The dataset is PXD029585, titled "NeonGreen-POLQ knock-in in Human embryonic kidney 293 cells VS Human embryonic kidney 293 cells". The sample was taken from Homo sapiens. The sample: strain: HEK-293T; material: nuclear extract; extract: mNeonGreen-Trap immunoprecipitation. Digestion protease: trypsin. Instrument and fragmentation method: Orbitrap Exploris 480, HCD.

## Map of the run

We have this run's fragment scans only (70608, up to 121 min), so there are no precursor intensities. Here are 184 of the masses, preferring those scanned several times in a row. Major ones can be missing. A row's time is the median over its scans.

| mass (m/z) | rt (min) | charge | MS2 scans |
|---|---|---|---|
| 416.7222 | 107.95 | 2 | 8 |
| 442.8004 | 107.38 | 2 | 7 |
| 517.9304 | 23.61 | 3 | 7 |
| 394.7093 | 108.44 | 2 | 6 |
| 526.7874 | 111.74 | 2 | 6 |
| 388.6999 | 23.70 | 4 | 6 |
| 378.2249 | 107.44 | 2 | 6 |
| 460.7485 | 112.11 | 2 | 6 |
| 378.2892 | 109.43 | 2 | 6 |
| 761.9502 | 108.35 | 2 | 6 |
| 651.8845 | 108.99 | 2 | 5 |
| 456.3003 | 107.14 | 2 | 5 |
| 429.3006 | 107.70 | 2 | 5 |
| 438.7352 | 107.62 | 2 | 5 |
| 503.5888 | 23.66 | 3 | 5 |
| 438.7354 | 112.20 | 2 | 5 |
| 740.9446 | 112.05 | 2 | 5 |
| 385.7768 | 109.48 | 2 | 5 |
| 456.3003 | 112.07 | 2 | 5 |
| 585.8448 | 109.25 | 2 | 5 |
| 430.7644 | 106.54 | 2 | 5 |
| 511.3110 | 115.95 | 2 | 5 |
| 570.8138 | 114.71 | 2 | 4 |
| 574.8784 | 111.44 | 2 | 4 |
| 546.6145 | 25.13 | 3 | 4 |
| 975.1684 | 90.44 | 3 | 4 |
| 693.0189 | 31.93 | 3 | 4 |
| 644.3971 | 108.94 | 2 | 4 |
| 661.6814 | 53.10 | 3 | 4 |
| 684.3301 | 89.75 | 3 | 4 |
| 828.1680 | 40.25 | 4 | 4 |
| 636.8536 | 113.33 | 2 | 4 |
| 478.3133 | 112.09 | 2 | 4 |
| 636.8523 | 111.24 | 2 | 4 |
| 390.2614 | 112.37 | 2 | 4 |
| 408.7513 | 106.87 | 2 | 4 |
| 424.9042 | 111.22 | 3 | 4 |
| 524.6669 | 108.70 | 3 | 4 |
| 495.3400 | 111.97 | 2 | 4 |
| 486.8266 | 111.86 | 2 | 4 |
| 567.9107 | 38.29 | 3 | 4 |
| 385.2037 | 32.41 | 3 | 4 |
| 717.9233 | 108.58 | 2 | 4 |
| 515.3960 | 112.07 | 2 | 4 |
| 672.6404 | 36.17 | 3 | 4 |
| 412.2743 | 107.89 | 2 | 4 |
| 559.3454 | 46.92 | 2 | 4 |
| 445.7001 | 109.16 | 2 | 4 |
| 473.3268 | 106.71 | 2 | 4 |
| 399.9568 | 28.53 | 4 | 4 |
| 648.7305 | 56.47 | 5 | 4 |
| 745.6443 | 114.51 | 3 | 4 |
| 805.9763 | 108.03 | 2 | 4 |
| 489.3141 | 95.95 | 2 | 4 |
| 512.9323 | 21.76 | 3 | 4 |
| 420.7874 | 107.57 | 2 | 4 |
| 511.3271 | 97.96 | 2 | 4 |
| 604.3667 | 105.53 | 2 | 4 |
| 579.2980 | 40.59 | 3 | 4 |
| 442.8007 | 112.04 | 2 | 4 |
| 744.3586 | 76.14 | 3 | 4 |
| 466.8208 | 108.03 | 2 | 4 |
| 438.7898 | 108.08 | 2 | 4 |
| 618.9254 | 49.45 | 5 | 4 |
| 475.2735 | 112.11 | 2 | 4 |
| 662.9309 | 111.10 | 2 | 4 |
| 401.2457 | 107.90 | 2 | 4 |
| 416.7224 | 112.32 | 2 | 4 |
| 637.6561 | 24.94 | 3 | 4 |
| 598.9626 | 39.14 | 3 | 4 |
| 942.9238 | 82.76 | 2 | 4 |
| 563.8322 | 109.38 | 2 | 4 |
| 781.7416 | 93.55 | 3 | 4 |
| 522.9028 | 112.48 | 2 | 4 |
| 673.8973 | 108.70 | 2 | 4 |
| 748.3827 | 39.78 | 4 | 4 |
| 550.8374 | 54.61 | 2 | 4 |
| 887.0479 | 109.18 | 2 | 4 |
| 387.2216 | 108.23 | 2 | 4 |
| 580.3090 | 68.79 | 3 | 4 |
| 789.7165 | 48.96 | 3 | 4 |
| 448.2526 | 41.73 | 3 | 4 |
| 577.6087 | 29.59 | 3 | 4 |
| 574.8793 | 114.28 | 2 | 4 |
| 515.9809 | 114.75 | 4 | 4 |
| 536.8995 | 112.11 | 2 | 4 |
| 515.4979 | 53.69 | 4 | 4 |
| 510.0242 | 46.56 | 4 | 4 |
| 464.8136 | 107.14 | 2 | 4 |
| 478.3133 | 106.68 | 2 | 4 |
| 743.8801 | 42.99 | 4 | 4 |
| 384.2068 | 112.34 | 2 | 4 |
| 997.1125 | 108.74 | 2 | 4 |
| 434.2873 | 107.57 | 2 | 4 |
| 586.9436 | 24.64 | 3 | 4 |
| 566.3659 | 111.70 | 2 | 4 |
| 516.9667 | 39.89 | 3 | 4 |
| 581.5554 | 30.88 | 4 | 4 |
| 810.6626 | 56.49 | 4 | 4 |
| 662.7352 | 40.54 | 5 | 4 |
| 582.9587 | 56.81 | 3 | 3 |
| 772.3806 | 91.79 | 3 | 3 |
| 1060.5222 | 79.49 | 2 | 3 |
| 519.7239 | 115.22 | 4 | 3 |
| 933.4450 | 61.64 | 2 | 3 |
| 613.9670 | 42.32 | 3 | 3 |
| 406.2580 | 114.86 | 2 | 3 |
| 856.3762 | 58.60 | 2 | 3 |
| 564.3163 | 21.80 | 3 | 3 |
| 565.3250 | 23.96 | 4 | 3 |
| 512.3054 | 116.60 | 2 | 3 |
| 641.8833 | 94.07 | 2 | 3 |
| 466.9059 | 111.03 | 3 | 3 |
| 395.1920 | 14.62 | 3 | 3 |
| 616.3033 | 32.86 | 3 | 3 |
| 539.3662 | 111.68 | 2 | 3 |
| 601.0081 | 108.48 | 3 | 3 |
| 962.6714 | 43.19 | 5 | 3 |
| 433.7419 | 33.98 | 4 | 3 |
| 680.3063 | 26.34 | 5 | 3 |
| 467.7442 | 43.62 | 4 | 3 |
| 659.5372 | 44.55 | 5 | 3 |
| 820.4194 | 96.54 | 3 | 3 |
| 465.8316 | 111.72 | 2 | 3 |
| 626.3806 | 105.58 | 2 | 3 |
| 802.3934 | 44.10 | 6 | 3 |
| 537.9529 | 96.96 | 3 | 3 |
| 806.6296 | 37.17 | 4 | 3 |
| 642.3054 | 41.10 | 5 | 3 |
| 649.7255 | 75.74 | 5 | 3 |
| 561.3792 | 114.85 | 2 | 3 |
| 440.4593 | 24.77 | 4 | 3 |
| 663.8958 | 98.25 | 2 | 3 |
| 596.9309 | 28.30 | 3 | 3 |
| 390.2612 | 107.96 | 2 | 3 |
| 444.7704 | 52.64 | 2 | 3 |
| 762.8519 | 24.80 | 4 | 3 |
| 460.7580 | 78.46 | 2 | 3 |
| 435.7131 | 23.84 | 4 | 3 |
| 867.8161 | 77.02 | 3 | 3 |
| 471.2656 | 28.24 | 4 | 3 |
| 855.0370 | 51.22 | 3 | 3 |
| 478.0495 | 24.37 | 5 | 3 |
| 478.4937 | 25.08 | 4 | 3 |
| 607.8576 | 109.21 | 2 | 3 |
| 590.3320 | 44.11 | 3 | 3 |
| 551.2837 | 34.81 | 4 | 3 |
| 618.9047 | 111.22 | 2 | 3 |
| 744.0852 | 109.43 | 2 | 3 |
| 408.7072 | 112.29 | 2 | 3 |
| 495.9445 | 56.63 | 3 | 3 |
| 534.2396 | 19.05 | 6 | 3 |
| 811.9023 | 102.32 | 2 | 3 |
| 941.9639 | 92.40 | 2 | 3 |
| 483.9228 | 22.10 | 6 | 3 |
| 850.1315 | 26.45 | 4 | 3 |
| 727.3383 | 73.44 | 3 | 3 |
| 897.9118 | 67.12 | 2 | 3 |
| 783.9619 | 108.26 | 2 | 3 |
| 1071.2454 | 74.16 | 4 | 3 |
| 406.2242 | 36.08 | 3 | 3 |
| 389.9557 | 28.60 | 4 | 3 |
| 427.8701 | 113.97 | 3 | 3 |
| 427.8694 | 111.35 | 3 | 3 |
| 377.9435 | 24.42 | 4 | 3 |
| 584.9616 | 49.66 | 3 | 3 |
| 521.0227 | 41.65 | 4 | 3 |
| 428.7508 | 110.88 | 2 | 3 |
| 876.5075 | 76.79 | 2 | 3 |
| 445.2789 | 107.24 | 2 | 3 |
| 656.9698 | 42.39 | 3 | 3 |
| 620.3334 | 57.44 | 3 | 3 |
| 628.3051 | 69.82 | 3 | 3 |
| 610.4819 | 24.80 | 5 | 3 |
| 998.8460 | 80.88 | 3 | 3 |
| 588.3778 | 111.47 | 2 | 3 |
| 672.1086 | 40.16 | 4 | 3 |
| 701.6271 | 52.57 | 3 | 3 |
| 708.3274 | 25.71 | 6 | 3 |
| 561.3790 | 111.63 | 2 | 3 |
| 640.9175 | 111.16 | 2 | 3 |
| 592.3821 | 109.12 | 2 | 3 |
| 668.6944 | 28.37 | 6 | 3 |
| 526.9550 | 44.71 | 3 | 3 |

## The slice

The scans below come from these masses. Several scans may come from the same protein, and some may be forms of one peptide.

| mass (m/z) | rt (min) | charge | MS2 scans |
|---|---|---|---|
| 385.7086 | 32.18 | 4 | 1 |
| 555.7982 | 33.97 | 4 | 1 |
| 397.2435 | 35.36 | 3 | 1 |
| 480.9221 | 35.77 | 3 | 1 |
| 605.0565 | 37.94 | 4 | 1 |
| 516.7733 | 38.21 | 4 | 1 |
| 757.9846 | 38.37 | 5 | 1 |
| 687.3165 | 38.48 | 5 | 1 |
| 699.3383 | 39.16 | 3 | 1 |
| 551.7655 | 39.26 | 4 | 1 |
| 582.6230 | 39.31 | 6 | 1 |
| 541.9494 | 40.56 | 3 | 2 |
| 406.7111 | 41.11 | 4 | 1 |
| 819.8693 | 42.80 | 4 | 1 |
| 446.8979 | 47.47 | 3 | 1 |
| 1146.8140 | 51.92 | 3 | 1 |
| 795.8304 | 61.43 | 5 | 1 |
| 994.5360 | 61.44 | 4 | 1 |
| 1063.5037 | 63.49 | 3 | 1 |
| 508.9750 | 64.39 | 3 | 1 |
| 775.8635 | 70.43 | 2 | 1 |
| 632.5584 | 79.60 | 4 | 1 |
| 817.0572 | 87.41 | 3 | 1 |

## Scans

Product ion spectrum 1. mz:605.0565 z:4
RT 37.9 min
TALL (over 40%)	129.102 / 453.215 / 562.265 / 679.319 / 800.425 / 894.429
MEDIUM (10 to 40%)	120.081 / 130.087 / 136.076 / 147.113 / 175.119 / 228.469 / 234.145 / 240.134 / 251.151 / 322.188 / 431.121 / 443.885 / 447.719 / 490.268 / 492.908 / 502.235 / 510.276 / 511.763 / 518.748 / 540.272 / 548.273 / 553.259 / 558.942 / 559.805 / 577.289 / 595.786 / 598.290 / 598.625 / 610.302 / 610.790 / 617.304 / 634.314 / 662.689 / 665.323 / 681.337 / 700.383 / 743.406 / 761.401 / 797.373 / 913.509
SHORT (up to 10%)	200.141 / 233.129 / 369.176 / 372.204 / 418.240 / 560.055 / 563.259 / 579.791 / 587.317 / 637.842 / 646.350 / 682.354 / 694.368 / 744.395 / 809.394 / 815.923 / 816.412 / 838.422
First choice: RRNNSSSSFSPHFLGPGVGGAASK
Posterior probability: 99%
From: 3'-5' RNA nuclease TATDN2 (TATDN2, Q93075)
Peaks accounted for: 147.113 is y1 | 234.145 is y2 | 490.268 is y6 | 646.350 is y8 | 743.406 is y9 | 372.204 is y9^2 | 800.425 is y10 | 913.509 is y11 | 518.748 is b9^2 | 562.265 is b10^2 | 610.790 is b11^2 | 679.319 is b12^2 | 453.215 is b12^3 | 502.235 is b13^3 | 809.394 is b14^2 | 558.942 is b15^3 | 610.302 is b17^3 | 681.337 is b20^3 | 129.102 is y1-H2O | 130.087 is y1-NH3 | 682.354 is y15-H2O^2 | 553.259 is b10-H2O^2 | 120.081 is immonium F
Further peaks fit a co-eluting peptide: QGDM[Oxidation]VLEKPYSEATAR, charge 3, m/z 604.29; its peaks: 175.119 is y1 | 418.240 is y4 | 634.314 is y6 | 797.373 is y7 | 894.429 is y8

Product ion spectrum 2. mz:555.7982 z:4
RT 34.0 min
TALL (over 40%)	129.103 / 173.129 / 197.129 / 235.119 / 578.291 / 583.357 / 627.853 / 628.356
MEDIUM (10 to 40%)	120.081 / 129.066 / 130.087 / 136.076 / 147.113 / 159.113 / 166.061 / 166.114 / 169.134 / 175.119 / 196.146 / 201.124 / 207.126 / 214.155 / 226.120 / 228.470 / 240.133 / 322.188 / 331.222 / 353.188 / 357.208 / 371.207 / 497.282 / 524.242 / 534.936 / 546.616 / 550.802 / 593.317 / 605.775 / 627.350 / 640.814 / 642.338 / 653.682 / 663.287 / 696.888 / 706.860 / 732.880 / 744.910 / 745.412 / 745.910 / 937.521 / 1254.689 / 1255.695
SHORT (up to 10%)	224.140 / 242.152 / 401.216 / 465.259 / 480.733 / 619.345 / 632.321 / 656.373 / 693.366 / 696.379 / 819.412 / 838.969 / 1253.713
First choice: RVVIDPQEKPSEEPLGDRR
Posterior probability: 90%
From: 3'-5' RNA nuclease TATDN2 (TATDN2, Q93075)
Peaks accounted for: 175.119 is y1 | 331.222 is y2 | 166.114 is y2^2 | 357.208 is y6^2 | 578.291 is y10^2 | 642.338 is y11^2 | 706.860 is y12^2 | 819.412 is y14^2 | 546.616 is y14^3 | 583.357 is b5 | 937.521 is b8 | 696.379 is y6-NH3 | 120.081 is b2-NH3^2

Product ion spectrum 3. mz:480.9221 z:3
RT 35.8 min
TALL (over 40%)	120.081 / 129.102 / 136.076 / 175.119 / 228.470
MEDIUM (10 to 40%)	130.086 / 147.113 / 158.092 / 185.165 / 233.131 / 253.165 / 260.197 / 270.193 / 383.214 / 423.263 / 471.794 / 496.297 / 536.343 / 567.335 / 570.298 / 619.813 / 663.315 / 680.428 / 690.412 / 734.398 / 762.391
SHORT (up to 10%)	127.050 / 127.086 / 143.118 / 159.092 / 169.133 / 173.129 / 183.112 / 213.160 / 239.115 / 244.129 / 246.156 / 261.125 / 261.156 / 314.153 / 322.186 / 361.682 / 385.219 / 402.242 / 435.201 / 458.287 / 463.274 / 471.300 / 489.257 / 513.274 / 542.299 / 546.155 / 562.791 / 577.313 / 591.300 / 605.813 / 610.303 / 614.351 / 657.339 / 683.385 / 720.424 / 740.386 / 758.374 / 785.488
First choice: LRDQGSTM[Oxidation]IYLK
Posterior probability: 99%
From: 3'-5' RNA nuclease TATDN2 (TATDN2, Q93075)
Peaks accounted for: 147.113 is y1 | 260.197 is y2 | 423.263 is y3 | 536.343 is y4 | 683.385 is y5 | 270.193 is b2 | 385.219 is b3 | 513.274 is b4 | 570.298 is b5 | 657.339 is b6 | 758.374 is b7 | 129.102 is y1-H2O | 130.086 is y1-NH3 | 720.424 is y6-CH4SO | 253.165 is b2-NH3 | 127.086 is b2-NH3^2 | 136.076 is immonium Y

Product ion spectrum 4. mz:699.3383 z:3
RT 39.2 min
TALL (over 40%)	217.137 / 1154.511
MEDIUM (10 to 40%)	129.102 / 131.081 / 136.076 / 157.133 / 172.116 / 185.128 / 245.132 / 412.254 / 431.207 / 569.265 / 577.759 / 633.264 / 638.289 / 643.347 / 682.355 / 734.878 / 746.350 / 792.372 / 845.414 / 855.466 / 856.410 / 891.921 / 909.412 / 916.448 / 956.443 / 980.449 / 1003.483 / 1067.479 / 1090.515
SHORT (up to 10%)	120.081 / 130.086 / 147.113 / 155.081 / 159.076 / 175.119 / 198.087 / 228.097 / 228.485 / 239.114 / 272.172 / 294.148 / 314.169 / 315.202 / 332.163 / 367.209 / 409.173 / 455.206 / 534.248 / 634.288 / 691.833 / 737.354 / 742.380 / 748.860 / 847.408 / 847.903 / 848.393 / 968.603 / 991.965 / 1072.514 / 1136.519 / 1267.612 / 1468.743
First choice: LAEAQSNSFSESSELGQRR
Posterior probability: 90%
From: Zinc finger matrin-type protein 3 (ZMAT3, Q9HA38)
Peaks accounted for: 175.119 is y1 | 691.833 is y12^2 | 748.860 is y13^2 | 792.372 is y14^2 | 856.410 is y15^2 | 891.921 is y16^2 | 956.443 is y17^2 | 991.965 is y18^2 | 185.128 is b2 | 314.169 is b3 | 847.408 is y15-H2O^2 | 157.133 is a2 | 120.081 is immonium F | 847.903 is y15-H2O^2 13C
Further peaks fit a co-eluting peptide: MLSSAYISDHM[Oxidation]K, charge 2, m/z 699.82; its peaks: 147.113 is y1 | 245.132 is b2 | 294.148 is y2 | 332.163 is b3 | 431.207 is y3 | 633.264 is y5 | 746.350 is y6 | 909.412 is y7 | 980.449 is y8 | 1067.479 is y9 | 1154.511 is y10

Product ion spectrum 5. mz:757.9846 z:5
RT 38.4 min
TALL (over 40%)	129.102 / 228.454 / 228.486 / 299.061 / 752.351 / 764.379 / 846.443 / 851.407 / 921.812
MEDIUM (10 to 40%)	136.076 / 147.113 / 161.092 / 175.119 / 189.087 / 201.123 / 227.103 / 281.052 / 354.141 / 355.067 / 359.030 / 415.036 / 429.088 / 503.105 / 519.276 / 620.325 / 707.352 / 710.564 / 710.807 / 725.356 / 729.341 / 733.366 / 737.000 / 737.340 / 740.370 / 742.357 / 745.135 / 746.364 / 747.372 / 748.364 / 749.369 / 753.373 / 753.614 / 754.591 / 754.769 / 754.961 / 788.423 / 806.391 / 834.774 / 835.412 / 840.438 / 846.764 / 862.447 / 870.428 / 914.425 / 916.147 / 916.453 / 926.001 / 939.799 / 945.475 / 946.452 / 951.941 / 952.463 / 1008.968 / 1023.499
First choice: GQDRLIISTPNQRNEKPTQSVSSPEATSGSTGSVEK
Posterior probability: 90%
From: Histone-lysine N-methyltransferase NSD3 (NSD3, Q9BZ95)
Peaks accounted for: 147.113 is y1 | 519.276 is y5 | 620.325 is y6 | 707.352 is y7 | 764.379 is y8 | 851.407 is y9 | 952.463 is y10 | 1023.499 is y11 | 926.001 is b16^2 | 788.423 is b21^3 | 846.443 is b23^3 | 921.812 is b25^3 | 945.475 is b26^3 | 129.102 is y1-H2O | 746.364 is y8-H2O | 754.591 is precursor-NH3^5

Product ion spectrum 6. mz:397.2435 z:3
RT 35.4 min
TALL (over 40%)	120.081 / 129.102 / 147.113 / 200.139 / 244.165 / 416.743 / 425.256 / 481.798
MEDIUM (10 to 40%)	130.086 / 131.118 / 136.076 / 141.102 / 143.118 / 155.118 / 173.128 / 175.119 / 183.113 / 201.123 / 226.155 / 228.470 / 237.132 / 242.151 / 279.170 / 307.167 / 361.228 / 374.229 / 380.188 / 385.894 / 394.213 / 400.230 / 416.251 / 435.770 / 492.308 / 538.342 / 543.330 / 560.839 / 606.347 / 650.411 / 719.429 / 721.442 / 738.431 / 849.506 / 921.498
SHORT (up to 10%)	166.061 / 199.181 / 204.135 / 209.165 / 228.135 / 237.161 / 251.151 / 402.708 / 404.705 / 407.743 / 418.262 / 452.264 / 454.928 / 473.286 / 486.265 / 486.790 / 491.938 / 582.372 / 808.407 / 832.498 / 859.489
First choice: NLLQALRHPK
Posterior probability: 99%
From: 3'-5' RNA nuclease TATDN2 (TATDN2, Q93075)
Peaks accounted for: 147.113 is y1 | 244.165 is y2 | 650.411 is y5 | 721.442 is y6 | 361.228 is y6^2 | 849.506 is y7 | 425.256 is y7^2 | 481.798 is y8^2 | 538.342 is y9^2 | 228.135 is b2 | 129.102 is y1-H2O | 130.086 is y1-NH3 | 226.155 is y2-H2O | 416.743 is y7-NH3^2 | 473.286 is y8-NH3^2 | 200.139 is a2

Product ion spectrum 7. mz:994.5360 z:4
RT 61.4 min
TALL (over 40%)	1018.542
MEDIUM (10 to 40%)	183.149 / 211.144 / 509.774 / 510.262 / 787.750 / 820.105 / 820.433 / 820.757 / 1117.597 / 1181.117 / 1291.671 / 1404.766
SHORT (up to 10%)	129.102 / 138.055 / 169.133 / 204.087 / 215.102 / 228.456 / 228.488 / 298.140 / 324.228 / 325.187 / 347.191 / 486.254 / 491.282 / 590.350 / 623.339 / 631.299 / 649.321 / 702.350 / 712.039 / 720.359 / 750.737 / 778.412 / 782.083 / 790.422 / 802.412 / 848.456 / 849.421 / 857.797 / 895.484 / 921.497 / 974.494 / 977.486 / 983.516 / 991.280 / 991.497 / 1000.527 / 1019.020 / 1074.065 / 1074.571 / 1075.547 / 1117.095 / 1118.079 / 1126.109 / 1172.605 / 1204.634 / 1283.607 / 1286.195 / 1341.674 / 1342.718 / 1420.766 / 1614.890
First choice: VDTVSEKPREEPVLKEEAPVQPILSSVPTTEVSTGVK
Posterior probability: 99%
From: Histone-lysine N-methyltransferase NSD3 (NSD3, Q9BZ95)
Peaks accounted for: 491.282 is y5 | 590.350 is y6 | 820.433 is y8 | 921.497 is y9 | 1018.542 is y10 | 509.774 is y10^2 | 1117.597 is y11 | 1204.634 is y12 | 1291.671 is y13 | 1404.766 is y14 | 1614.890 is y16 | 215.102 is b2 | 631.299 is b6 | 790.422 is b14^2 | 983.516 is b17^2 | 1019.020 is b18^2 | 712.039 is b19^3 | 1117.095 is b20^2 | 1181.117 is b21^2 | 787.750 is b21^3 | 820.105 is b22^3 | 1286.195 is b23^2 | 857.797 is b23^3 | 1342.718 is b24^2 | 895.484 is b24^3 | 129.102 is y1-H2O | 1000.527 is y10-H2O | 1126.109 is y22-NH3^2 | 298.140 is b3-H2O | 974.494 is b17-H2O^2 | 1172.605 is b21-NH3^2 | 1420.766 is b26-H2O^2 | 183.149 is PI-CO internal | 211.144 is PI internal | 324.228 is PIL internal | 325.187 is PVQ internal

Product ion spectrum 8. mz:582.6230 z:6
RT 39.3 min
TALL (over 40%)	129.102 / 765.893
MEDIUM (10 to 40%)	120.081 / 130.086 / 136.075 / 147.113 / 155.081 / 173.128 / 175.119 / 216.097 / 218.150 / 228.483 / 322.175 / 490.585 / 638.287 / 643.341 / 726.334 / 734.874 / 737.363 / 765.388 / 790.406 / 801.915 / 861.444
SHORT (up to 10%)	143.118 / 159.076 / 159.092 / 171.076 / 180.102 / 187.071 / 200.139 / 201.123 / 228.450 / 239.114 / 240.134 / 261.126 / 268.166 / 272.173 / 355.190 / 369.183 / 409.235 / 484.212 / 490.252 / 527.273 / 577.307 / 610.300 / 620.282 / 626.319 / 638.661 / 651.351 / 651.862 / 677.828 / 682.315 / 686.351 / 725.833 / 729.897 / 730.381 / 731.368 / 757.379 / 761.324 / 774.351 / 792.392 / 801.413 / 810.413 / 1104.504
First choice: THTSGPGVQSPGLATGESTEKPPQGEVAFPHHPR
Posterior probability: 90%
From: Zinc finger protein 446 (ZNF446, Q9NWS9)
Peaks accounted for: 175.119 is y1 | 272.173 is y2 | 409.235 is y3 | 643.341 is y5 | 322.175 is y5^2 | 790.406 is y6 | 861.444 is y7 | 686.351 is y12^2 | 734.874 is y13^2 | 490.252 is y13^3 | 638.661 is y17^3 | 239.114 is b2 | 484.212 is b5 | 638.287 is b7 | 737.363 is b8 | 369.183 is b8^2 | 610.300 is b13^2 | 626.319 is y5-NH3 | 677.828 is y12-NH3^2 | 620.282 is b7-H2O | 268.166 is PGL internal | 120.081 is immonium F | 490.585 is y13^3 13C

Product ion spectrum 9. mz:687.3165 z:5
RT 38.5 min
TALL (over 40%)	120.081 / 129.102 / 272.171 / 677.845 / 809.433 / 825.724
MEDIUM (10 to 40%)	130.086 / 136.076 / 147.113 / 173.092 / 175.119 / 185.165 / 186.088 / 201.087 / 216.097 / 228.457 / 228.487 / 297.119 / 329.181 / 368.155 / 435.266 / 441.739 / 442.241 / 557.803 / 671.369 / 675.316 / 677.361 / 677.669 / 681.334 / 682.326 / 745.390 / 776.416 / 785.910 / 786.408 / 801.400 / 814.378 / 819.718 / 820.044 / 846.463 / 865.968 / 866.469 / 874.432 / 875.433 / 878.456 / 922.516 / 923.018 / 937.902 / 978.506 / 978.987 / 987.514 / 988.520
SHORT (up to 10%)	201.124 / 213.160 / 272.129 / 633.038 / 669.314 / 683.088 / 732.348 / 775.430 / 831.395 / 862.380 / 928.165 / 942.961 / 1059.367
First choice: DSSHNSTNSEFAAEAEGQNDTIEEPNKVQKR
Posterior probability: 60%
Could also be: something else - 40%
From: 3'-5' RNA nuclease TATDN2 (TATDN2, Q93075), if the peptide is right
Peaks accounted for: 175.119 is y1 | 435.266 is y7^2 | 671.369 is y11^2 | 785.910 is y13^2 | 878.456 is y15^2 | 942.961 is y16^2 | 978.506 is y17^2 | 120.081 is immonium F | 786.408 is y13^2 13C

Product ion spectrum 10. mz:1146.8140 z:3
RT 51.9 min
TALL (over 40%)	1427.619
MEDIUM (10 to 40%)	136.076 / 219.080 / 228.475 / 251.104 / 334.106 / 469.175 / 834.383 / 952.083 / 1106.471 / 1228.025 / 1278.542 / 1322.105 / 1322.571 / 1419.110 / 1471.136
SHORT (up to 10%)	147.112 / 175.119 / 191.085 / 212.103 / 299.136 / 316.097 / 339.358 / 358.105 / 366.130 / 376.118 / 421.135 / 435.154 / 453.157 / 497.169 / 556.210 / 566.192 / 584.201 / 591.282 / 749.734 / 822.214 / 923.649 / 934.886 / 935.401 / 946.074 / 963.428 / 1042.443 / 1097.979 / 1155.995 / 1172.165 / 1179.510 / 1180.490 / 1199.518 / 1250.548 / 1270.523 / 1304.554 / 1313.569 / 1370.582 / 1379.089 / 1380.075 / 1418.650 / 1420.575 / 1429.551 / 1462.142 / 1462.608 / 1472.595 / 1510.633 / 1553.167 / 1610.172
First choice: MSDYSPNSTGSVQNTSRDMEASEEGWSQNSR picked at isotope +1
Posterior probability: 99%
From: 3'-5' RNA nuclease TATDN2 (TATDN2, Q93075)
Peaks accounted for: 175.119 is y1 | 591.282 is y5 | 834.383 is y7 | 963.428 is y8 | 1179.510 is y10 | 1250.548 is y11 | 1510.633 is y13 | 934.886 is y16^2 | 1042.443 is y18^2 | 1106.471 is y19^2 | 1155.995 is y20^2 | 1199.518 is y21^2 | 1228.025 is y22^2 | 1278.542 is y23^2 | 1379.089 is y25^2 | 1427.619 is y26^2 | 1471.136 is y27^2 | 1610.172 is y29^2 | 219.080 is b2 | 334.106 is b3 | 497.169 is b4 | 584.201 is b5 | 1313.569 is y24-NH3^2 | 1370.582 is y25-NH3^2 | 1419.110 is y26-NH3^2 | 1462.142 is y27-H2O^2 | 1462.608 is y27-NH3^2 | 316.097 is b3-H2O | 566.192 is b5-H2O | 191.085 is a2 | 469.175 is a4 | 556.210 is a5 | 212.103 is PN internal | 251.104 is YS internal | 299.136 is SPN internal | 358.105 is DME-H2O internal | 366.130 is SDY internal | 376.118 is DME internal | 136.076 is immonium Y

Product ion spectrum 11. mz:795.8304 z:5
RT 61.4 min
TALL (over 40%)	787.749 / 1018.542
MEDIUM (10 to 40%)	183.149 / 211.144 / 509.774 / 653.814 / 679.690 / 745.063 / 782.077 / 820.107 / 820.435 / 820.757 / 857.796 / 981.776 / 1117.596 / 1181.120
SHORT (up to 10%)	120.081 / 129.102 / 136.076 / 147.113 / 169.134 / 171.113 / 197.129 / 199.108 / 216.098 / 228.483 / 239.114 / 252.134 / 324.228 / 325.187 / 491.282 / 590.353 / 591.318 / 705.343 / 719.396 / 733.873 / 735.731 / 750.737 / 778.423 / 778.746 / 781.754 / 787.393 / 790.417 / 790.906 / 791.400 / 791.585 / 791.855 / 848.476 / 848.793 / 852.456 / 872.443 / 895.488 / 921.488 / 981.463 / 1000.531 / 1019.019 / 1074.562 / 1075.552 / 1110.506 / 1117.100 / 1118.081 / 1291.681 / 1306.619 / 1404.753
Same neutral mass as scan 7, at another charge and at about the same time. Recurring here: that scan's y6, y8, y9, y10, y10^2, y11, y13 and y14.
First choice: VDTVSEKPREEPVLKEEAPVQPILSSVPTTEVSTGVK
Posterior probability: 90%
From: Histone-lysine N-methyltransferase NSD3 (NSD3, Q9BZ95)
Peaks accounted for: 147.113 is y1 | 491.282 is y5 | 590.353 is y6 | 719.396 is y7 | 820.435 is y8 | 921.488 is y9 | 1018.542 is y10 | 509.774 is y10^2 | 1117.596 is y11 | 1291.681 is y13 | 1404.753 is y14 | 733.873 is b13^2 | 790.417 is b14^2 | 1019.019 is b18^2 | 679.690 is b18^3 | 1117.100 is b20^2 | 745.063 is b20^3 | 1181.120 is b21^2 | 787.749 is b21^3 | 820.107 is b22^3 | 857.796 is b23^3 | 895.488 is b24^3 | 129.102 is y1-H2O | 1000.531 is y10-H2O | 169.134 is PV-CO internal | 171.113 is PT-CO internal | 183.149 is PI-CO internal | 197.129 is PV internal | 199.108 is PT internal | 211.144 is PI internal | 324.228 is PIL internal | 325.187 is PVQ internal

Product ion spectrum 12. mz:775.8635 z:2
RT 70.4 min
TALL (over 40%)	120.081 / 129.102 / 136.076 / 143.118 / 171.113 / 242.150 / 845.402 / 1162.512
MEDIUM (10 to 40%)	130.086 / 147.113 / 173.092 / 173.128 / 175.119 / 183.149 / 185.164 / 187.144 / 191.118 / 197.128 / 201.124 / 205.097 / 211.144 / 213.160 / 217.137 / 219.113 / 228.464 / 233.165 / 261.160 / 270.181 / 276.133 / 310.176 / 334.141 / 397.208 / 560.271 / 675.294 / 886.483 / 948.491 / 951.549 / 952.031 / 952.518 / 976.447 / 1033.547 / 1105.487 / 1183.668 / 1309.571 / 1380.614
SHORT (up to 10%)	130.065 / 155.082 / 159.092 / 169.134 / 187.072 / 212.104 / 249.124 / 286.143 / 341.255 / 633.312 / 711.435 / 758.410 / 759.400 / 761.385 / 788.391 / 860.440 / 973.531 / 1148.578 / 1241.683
First choice: AVAFGEMGLDYSYK
Posterior probability: 99%
From: 3'-5' RNA nuclease TATDN2 (TATDN2, Q93075)
Peaks accounted for: 147.113 is y1 | 310.176 is y2 | 397.208 is y3 | 560.271 is y4 | 675.294 is y5 | 845.402 is y7 | 976.447 is y8 | 1105.487 is y9 | 1162.512 is y10 | 1309.571 is y11 | 1380.614 is y12 | 171.113 is b2 | 242.150 is b3 | 129.102 is y1-H2O | 130.086 is y1-NH3 | 143.118 is a2 | 187.072 is GE internal | 191.118 is AF-CO internal | 205.097 is FG internal | 219.113 is AF internal | 276.133 is AFG internal | 334.141 is FGE internal | 120.081 is immonium F | 136.076 is immonium Y

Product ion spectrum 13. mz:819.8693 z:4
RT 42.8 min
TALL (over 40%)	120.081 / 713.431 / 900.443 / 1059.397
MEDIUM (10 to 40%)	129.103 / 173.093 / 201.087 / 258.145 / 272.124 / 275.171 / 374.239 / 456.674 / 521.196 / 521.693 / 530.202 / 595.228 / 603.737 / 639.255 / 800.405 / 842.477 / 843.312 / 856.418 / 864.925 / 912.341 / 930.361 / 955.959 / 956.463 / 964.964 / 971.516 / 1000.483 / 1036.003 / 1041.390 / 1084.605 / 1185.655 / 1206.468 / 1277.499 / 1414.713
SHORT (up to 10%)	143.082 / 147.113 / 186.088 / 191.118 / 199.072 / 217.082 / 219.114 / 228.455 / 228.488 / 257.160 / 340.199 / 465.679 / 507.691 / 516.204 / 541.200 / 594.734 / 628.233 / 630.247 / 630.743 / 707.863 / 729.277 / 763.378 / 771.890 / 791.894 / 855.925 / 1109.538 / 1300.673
First choice: DSSHNSTNSEFAAEAEGQNDTIEEPNKVQK
Posterior probability: 99%
From: 3'-5' RNA nuclease TATDN2 (TATDN2, Q93075)
Peaks accounted for: 147.113 is y1 | 275.171 is y2 | 374.239 is y3 | 713.431 is y6 | 842.477 is y7 | 971.516 is y8 | 1084.605 is y9 | 1185.655 is y10 | 1300.673 is y11 | 1414.713 is y12 | 707.863 is y12^2 | 771.890 is y13^2 | 800.405 is y14^2 | 864.925 is y15^2 | 900.443 is y16^2 | 964.964 is y17^2 | 1000.483 is y18^2 | 1036.003 is y19^2 | 1109.538 is y20^2 | 541.200 is b5 | 628.233 is b6 | 729.277 is b7 | 930.361 is b9 | 465.679 is b9^2 | 1059.397 is b10 | 530.202 is b10^2 | 1206.468 is b11 | 603.737 is b11^2 | 1277.499 is b12 | 639.255 is b12^2 | 129.103 is y1-H2O | 257.160 is y2-H2O | 258.145 is y2-NH3 | 763.378 is y13-NH3^2 | 791.894 is y14-NH3^2 | 855.925 is y15-H2O^2 | 856.418 is y15-NH3^2 | 955.959 is y17-H2O^2 | 912.341 is b9-H2O | 456.674 is b9-H2O^2 | 1041.390 is b10-H2O | 521.196 is b10-H2O^2 | 521.693 is b10-NH3^2 | 594.734 is b11-H2O^2 | 595.228 is b11-NH3^2 | 630.247 is b12-H2O^2 | 630.743 is b12-NH3^2 | 143.082 is AA internal | 173.093 is AE-CO internal | 186.088 is GQ internal | 191.118 is FA-CO internal | 199.072 is SE-H2O internal | 201.087 is AE internal | 217.082 is SE internal | 219.114 is FA internal | 272.124 is AAE internal | 340.199 is PNK internal | 120.081 is immonium F | 956.463 is y17-H2O^2 13C

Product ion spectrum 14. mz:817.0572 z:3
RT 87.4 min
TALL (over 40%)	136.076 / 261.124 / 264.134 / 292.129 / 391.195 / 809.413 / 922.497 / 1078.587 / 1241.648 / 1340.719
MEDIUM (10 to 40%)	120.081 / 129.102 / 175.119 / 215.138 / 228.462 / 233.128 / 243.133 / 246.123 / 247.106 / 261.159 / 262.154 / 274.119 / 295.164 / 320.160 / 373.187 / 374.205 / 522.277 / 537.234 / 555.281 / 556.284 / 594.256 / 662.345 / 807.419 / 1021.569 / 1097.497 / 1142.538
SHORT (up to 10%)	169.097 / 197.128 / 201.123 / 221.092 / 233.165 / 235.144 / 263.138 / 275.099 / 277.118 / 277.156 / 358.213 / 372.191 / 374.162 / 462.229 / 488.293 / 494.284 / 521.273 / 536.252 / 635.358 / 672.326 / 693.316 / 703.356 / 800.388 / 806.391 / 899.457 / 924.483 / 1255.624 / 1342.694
First choice: ELFESSLCGDLLNEVQASEHTK
Posterior probability: 90%
From: Histone-lysine N-methyltransferase NSD3 (NSD3, Q9BZ95)
Peaks accounted for: 672.326 is y6 | 800.388 is y7 | 899.457 is y8 | 1142.538 is y10 | 1255.624 is y11 | 243.133 is b2 | 806.391 is b7 | 129.102 is y1-H2O | 372.191 is b3-H2O | 215.138 is a2 | 120.081 is immonium F
Further peaks fit a co-eluting peptide: QYVYGVLFSLAESR, charge 2, m/z 816.43; its peaks: 175.119 is y1 | 292.129 is b2 | 391.195 is b3 | 462.229 is y4 | 662.345 is y6 | 809.413 is y7 | 922.497 is y8 | 1021.569 is y9 | 1078.587 is y10 | 1241.648 is b11 | 1340.719 is y12

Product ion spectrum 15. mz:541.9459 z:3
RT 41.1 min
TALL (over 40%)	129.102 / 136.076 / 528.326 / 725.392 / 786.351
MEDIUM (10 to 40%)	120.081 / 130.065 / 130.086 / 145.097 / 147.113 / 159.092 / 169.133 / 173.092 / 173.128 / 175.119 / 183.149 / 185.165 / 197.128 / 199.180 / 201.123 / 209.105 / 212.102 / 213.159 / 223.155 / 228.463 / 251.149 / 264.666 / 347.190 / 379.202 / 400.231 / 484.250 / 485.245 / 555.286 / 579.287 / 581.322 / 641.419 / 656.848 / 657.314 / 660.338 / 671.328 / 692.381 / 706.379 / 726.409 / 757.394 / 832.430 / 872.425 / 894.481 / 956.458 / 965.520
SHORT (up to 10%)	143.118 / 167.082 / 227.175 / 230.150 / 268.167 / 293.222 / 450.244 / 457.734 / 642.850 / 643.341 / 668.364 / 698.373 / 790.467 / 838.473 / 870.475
First choice: ERAQWDIGIAHAEK
Posterior probability: 99%
From: Histone-lysine N-methyltransferase NSD3 (NSD3, Q9BZ95)
Peaks accounted for: 147.113 is y1 | 347.190 is y3 | 484.250 is y4 | 555.286 is y5 | 668.364 is y6 | 725.392 is y7 | 838.473 is y8 | 485.245 is b4 | 671.328 is b5 | 786.351 is b6 | 956.458 is b8 | 129.102 is y1-H2O | 130.086 is y1-NH3 | 159.092 is immonium W

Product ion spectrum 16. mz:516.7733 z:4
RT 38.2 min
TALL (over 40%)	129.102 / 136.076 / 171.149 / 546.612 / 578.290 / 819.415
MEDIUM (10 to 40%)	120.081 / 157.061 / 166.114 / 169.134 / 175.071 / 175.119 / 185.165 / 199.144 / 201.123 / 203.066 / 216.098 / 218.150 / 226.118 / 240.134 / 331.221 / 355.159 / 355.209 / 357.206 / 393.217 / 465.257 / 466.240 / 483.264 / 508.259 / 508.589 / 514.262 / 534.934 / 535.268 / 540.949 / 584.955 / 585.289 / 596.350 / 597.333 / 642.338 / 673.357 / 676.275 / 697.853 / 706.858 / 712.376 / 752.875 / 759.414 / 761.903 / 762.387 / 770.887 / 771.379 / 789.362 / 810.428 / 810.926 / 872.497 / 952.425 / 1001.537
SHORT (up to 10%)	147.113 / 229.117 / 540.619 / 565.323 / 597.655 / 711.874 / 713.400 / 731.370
Against scan 2, this peptide measures about 156.10 Da lighter. Shared peaks include that scan's y2, y2^2, y6^2, y10^2, y11^2, y12^2, y14^2 and y14^3.
First choice: VVIDPQEKPSEEPLGDRR
Posterior probability: 99%
From: 3'-5' RNA nuclease TATDN2 (TATDN2, Q93075)
Peaks accounted for: 175.119 is y1 | 331.221 is y2 | 166.114 is y2^2 | 713.400 is y6 | 357.206 is y6^2 | 578.290 is y10^2 | 642.338 is y11^2 | 706.858 is y12^2 | 770.887 is y13^2 | 514.262 is y13^3 | 819.415 is y14^2 | 546.612 is y14^3 | 584.955 is y15^3 | 199.144 is b2 | 697.853 is y12-H2O^2 | 171.149 is a2 | 201.123 is ID-CO internal | 226.118 is PQ internal | 229.117 is ID internal | 355.159 is PQE internal | 585.289 is y15^3 13C

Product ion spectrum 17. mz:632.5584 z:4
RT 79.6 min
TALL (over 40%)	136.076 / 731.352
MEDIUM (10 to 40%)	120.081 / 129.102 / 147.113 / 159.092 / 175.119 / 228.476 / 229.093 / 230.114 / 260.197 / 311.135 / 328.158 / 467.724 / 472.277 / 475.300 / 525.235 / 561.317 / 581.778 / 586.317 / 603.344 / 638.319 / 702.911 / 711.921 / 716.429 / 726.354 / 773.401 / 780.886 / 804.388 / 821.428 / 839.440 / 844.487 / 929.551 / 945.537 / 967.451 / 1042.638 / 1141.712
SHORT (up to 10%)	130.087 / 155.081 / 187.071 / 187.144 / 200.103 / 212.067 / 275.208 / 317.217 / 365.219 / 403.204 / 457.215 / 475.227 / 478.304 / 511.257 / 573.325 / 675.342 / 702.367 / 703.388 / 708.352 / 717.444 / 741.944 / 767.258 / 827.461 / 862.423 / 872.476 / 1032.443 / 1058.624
First choice: KGEFVNEYVGELIDEEECRLR
Posterior probability: 99%
From: Histone-lysine N-methyltransferase NSD3 (NSD3, Q9BZ95)
Peaks accounted for: 175.119 is y1 | 403.204 is y6^2 | 467.724 is y7^2 | 525.235 is y8^2 | 581.778 is y9^2 | 638.319 is y10^2 | 731.352 is y12^2 | 780.886 is y13^2 | 862.423 is y14^2 | 675.342 is b6 | 804.388 is b7 | 967.451 is b8 | 1032.443 is y8-NH3 | 475.227 is b8-H2O^2 | 187.071 is GE internal | 120.081 is immonium F | 136.076 is immonium Y

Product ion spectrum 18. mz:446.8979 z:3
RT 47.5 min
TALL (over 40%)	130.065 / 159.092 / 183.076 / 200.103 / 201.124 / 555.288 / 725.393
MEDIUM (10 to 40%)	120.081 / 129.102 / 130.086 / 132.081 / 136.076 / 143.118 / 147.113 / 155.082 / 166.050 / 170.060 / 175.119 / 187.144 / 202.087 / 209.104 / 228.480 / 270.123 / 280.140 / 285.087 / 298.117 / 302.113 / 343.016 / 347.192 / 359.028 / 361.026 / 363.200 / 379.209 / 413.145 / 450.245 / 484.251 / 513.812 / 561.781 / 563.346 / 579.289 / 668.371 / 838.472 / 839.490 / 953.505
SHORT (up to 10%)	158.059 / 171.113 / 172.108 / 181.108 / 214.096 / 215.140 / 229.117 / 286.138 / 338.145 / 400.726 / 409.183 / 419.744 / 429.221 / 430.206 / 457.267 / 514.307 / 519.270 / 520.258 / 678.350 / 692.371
Relative to scan 15, this peptide measures about 285.14 Da lighter. Shared peaks include scan 15's y1, y3, y4, y5, y6, y7 and y8. Shifted by that mass: scan 15's b4 to 200.103 (b2 here).
First choice: AQWDIGIAHAEK
Posterior probability: 99%
From: Histone-lysine N-methyltransferase NSD3 (NSD3, Q9BZ95)
Peaks accounted for: 147.113 is y1 | 347.192 is y3 | 484.251 is y4 | 555.288 is y5 | 668.371 is y6 | 725.393 is y7 | 363.200 is y7^2 | 838.472 is y8 | 419.744 is y8^2 | 953.505 is y9 | 200.103 is b2 | 129.102 is y1-H2O | 130.086 is y1-NH3 | 561.781 is y10-NH3^2 | 183.076 is b2-NH3 | 172.108 is a2 | 143.118 is IG-CO internal | 171.113 is IG internal | 181.108 is AH-CO internal | 201.124 is DI-CO internal | 209.104 is AH internal | 229.117 is DI internal | 280.140 is AHA internal | 286.138 is DIG internal | 302.113 is WD internal | 338.145 is HAE internal | 379.209 is GIAH internal | 409.183 is AHAE internal | 159.092 is immonium W

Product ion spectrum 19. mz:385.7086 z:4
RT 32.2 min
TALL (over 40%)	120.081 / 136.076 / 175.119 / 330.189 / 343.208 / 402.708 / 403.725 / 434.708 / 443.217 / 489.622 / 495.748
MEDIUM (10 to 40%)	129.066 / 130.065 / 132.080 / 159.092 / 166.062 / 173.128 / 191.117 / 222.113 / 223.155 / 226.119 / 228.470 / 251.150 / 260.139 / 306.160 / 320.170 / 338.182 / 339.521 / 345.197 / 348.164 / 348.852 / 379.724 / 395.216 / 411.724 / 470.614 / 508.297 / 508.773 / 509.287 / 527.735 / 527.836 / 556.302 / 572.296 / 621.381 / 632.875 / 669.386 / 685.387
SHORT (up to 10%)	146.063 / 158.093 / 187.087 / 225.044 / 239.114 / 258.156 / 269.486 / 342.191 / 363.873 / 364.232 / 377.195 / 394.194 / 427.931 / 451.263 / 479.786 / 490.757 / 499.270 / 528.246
First choice: GNTKMSIHLIHMR picked at isotope +2
Posterior probability: 98%
From: HIG1 domain family member 1A, mitochondrial (HIGD1A, Q9Y241)
Peaks accounted for: 175.119 is y1 | 306.160 is y2 | 443.217 is y3 | 222.113 is y3^2 | 556.302 is y4 | 669.386 is y5 | 403.725 is y6^2 | 269.486 is y6^3 | 158.093 is y1-NH3 | 395.216 is y6-NH3^2 | 320.170 is SIH-H2O internal | 338.182 is SIH internal | 364.232 is IHL internal | 451.263 is SIHL internal

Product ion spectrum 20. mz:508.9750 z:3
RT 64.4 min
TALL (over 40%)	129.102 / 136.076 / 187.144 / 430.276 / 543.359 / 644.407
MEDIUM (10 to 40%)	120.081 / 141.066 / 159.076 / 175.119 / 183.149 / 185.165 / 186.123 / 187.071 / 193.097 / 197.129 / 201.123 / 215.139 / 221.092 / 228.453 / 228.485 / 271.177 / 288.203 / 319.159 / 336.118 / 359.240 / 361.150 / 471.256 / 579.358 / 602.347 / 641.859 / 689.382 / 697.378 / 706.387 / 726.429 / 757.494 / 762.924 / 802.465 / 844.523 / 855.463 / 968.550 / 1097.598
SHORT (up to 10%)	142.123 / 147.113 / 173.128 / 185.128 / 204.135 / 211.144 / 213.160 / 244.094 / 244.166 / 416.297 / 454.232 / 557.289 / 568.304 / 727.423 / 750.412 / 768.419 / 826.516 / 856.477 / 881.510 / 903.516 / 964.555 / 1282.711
First choice: VKDQPLSLTLAALR
Posterior probability: 99%
From: 3'-5' RNA nuclease TATDN2 (TATDN2, Q93075)
Peaks accounted for: 175.119 is y1 | 288.203 is y2 | 359.240 is y3 | 430.276 is y4 | 543.359 is y5 | 644.407 is y6 | 757.494 is y7 | 844.523 is y8 | 471.256 is b4 | 568.304 is b5 | 768.419 is b7 | 881.510 is b8 | 271.177 is y2-NH3 | 826.516 is y8-H2O | 211.144 is b2-NH3 | 454.232 is b4-NH3 | 750.412 is b7-H2O | 964.555 is b9-H2O
Further peaks fit a co-eluting peptide: ADGYVLEGKELEFYLRK, charge 4, m/z 508.27; its peaks: 147.113 is y1 | 187.071 is b2 | 244.094 is b3 | 416.297 is y3 | 579.358 is y4 | 726.429 is y5 | 968.550 is y7 | 1097.598 is y8 | 1282.711 is y10

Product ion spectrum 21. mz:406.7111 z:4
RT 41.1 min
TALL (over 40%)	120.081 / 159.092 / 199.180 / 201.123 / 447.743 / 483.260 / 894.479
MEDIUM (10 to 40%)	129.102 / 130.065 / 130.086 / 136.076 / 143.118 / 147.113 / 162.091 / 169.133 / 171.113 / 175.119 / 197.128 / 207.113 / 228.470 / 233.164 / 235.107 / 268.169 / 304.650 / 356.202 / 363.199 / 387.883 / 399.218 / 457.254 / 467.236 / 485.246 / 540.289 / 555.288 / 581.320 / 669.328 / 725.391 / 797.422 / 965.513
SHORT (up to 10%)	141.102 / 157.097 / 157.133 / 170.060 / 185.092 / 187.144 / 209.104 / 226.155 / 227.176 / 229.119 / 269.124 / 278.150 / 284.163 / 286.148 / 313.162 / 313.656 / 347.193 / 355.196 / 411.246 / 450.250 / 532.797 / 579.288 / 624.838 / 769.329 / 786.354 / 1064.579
Same neutral mass as scan 15, at another charge and at about the same time. Recurring here: scan 15's b4, b6, y1, y3, y5 and y7.
First choice: ERAQWDIGIAHAEK
Posterior probability: 99%
From: Histone-lysine N-methyltransferase NSD3 (NSD3, Q9BZ95)
Peaks accounted for: 147.113 is y1 | 347.193 is y3 | 162.091 is y4^3 | 555.288 is y5 | 278.150 is y5^2 | 725.391 is y7 | 363.199 is y7^2 | 286.148 is b2 | 485.246 is b4 | 786.354 is b6 | 129.102 is y1-H2O | 130.086 is y1-NH3 | 269.124 is b2-NH3 | 467.236 is b4-H2O | 769.329 is b6-NH3 | 457.254 is a4 | 356.202 is RAQ internal | 159.092 is immonium W

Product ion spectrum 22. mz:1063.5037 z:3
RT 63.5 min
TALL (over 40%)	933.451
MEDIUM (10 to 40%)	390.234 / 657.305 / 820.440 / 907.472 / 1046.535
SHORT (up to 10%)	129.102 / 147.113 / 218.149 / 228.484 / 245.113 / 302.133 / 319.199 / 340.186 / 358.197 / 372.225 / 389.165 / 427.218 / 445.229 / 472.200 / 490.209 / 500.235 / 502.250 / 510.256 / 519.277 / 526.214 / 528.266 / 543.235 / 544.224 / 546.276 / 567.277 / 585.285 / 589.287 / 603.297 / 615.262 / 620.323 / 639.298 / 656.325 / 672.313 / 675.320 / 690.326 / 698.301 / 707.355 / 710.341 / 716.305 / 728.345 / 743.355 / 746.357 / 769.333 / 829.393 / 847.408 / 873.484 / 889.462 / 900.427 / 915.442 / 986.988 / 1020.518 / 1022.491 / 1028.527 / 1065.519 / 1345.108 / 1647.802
First choice: GINSNSTANLEDPEVGDAESMAISEPIKGSR
Posterior probability: 60%
Could also be: something else - 40%
From: Paraneoplastic antigen-like protein 8A (PNMA8A, Q86V59), if the peptide is right
Peaks accounted for: 873.484 is y8 | 1647.802 is y16 | 986.988 is y19^2

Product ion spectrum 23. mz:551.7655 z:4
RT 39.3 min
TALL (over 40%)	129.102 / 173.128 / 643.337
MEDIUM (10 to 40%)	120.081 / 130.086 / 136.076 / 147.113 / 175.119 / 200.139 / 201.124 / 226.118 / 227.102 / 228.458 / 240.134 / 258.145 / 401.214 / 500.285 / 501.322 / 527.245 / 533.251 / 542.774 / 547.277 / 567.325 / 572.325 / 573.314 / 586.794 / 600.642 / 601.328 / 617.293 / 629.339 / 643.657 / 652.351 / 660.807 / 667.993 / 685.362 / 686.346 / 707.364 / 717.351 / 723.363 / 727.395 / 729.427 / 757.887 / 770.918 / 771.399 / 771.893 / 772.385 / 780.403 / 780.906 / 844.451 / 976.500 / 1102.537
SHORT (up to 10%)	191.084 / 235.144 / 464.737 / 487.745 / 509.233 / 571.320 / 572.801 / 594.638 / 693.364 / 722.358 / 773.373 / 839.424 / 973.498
First choice: EKDATPE[Methyl]VSMEEDKTVPER
Posterior probability: 65%
Could also be: something else - 35%
From: 3'-5' RNA nuclease TATDN2 (TATDN2, Q93075), if the peptide is right
Peaks accounted for: 175.119 is y1 | 401.214 is y3 | 500.285 is y4 | 601.328 is y5 | 729.427 is y6 | 844.451 is y7 | 973.498 is y8 | 1102.537 is y9 | 617.293 is y10^2 | 660.807 is y11^2 | 258.145 is b2 | 240.134 is b2-H2O | 527.245 is b5-H2O

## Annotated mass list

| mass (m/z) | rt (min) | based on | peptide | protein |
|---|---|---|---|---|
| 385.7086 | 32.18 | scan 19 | GNTKMSIHLIHMR picked at isotope +2 | HIGD1A |
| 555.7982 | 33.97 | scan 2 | RVVIDPQEKPSEEPLGDRR | TATDN2 |
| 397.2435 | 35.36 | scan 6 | NLLQALRHPK | TATDN2 |
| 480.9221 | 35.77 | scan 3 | LRDQGSTM[Oxidation]IYLK | TATDN2 |
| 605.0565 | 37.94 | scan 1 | RRNNSSSSFSPHFLGPGVGGAASK | TATDN2 |
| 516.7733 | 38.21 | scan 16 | VVIDPQEKPSEEPLGDRR | TATDN2 |
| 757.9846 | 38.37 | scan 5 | GQDRLIISTPNQRNEKPTQSVSSPEATSGSTGSVEK | NSD3 |
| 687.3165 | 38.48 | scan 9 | DSSHNSTNSEFAAEAEGQNDTIEEPNKVQKR (uncertain) | TATDN2, if the peptide is right |
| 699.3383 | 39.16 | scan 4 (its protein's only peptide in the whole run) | LAEAQSNSFSESSELGQRR | ZMAT3 (rests on one peptide) |
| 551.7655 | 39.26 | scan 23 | EKDATPE[Methyl]VSMEEDKTVPER (uncertain) | TATDN2, if the peptide is right |
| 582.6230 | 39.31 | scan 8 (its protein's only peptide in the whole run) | THTSGPGVQSPGLATGESTEKPPQGEVAFPHHPR | ZNF446 (rests on one peptide) |
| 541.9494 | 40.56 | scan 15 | ERAQWDIGIAHAEK | NSD3 |
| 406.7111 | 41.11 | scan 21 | ERAQWDIGIAHAEK | NSD3 |
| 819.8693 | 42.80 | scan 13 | DSSHNSTNSEFAAEAEGQNDTIEEPNKVQK | TATDN2 |
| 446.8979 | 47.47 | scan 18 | AQWDIGIAHAEK | NSD3 |
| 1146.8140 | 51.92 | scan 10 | MSDYSPNSTGSVQNTSRDMEASEEGWSQNSR picked at isotope +1 | TATDN2 |
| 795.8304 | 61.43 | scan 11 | VDTVSEKPREEPVLKEEAPVQPILSSVPTTEVSTGVK | NSD3 |
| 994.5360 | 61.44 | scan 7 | VDTVSEKPREEPVLKEEAPVQPILSSVPTTEVSTGVK | NSD3 |
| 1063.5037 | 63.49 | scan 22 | GINSNSTANLEDPEVGDAESMAISEPIKGSR (uncertain) | PNMA8A, if the peptide is right |
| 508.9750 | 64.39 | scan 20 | VKDQPLSLTLAALR | TATDN2 |
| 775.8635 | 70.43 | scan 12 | AVAFGEMGLDYSYK | TATDN2 |
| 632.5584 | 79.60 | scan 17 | KGEFVNEYVGELIDEEECRLR | NSD3 |
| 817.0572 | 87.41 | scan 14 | ELFESSLCGDLLNEVQASEHTK | NSD3 |

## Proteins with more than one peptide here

- Scans 1, 2, 3, 6, 10, 12, 13, 16 and 20: 9 peptides of 3'-5' RNA nuclease TATDN2 (TATDN2, Q93075). These scans cover residues 76-99, 143-172, 178-189, 274-292, 416-446, 578-601 and 739-752 of its 761 residues. Scans 9 and 23 may belong here too.
- Scans 5, 7, 11, 14, 15, 17, 18 and 21: 6 peptides of Histone-lysine N-methyltransferase NSD3 (NSD3, Q9BZ95). These scans cover residues 166-187, 231-267, 364-377, 539-574 and 1167-1187 of its 1437 residues.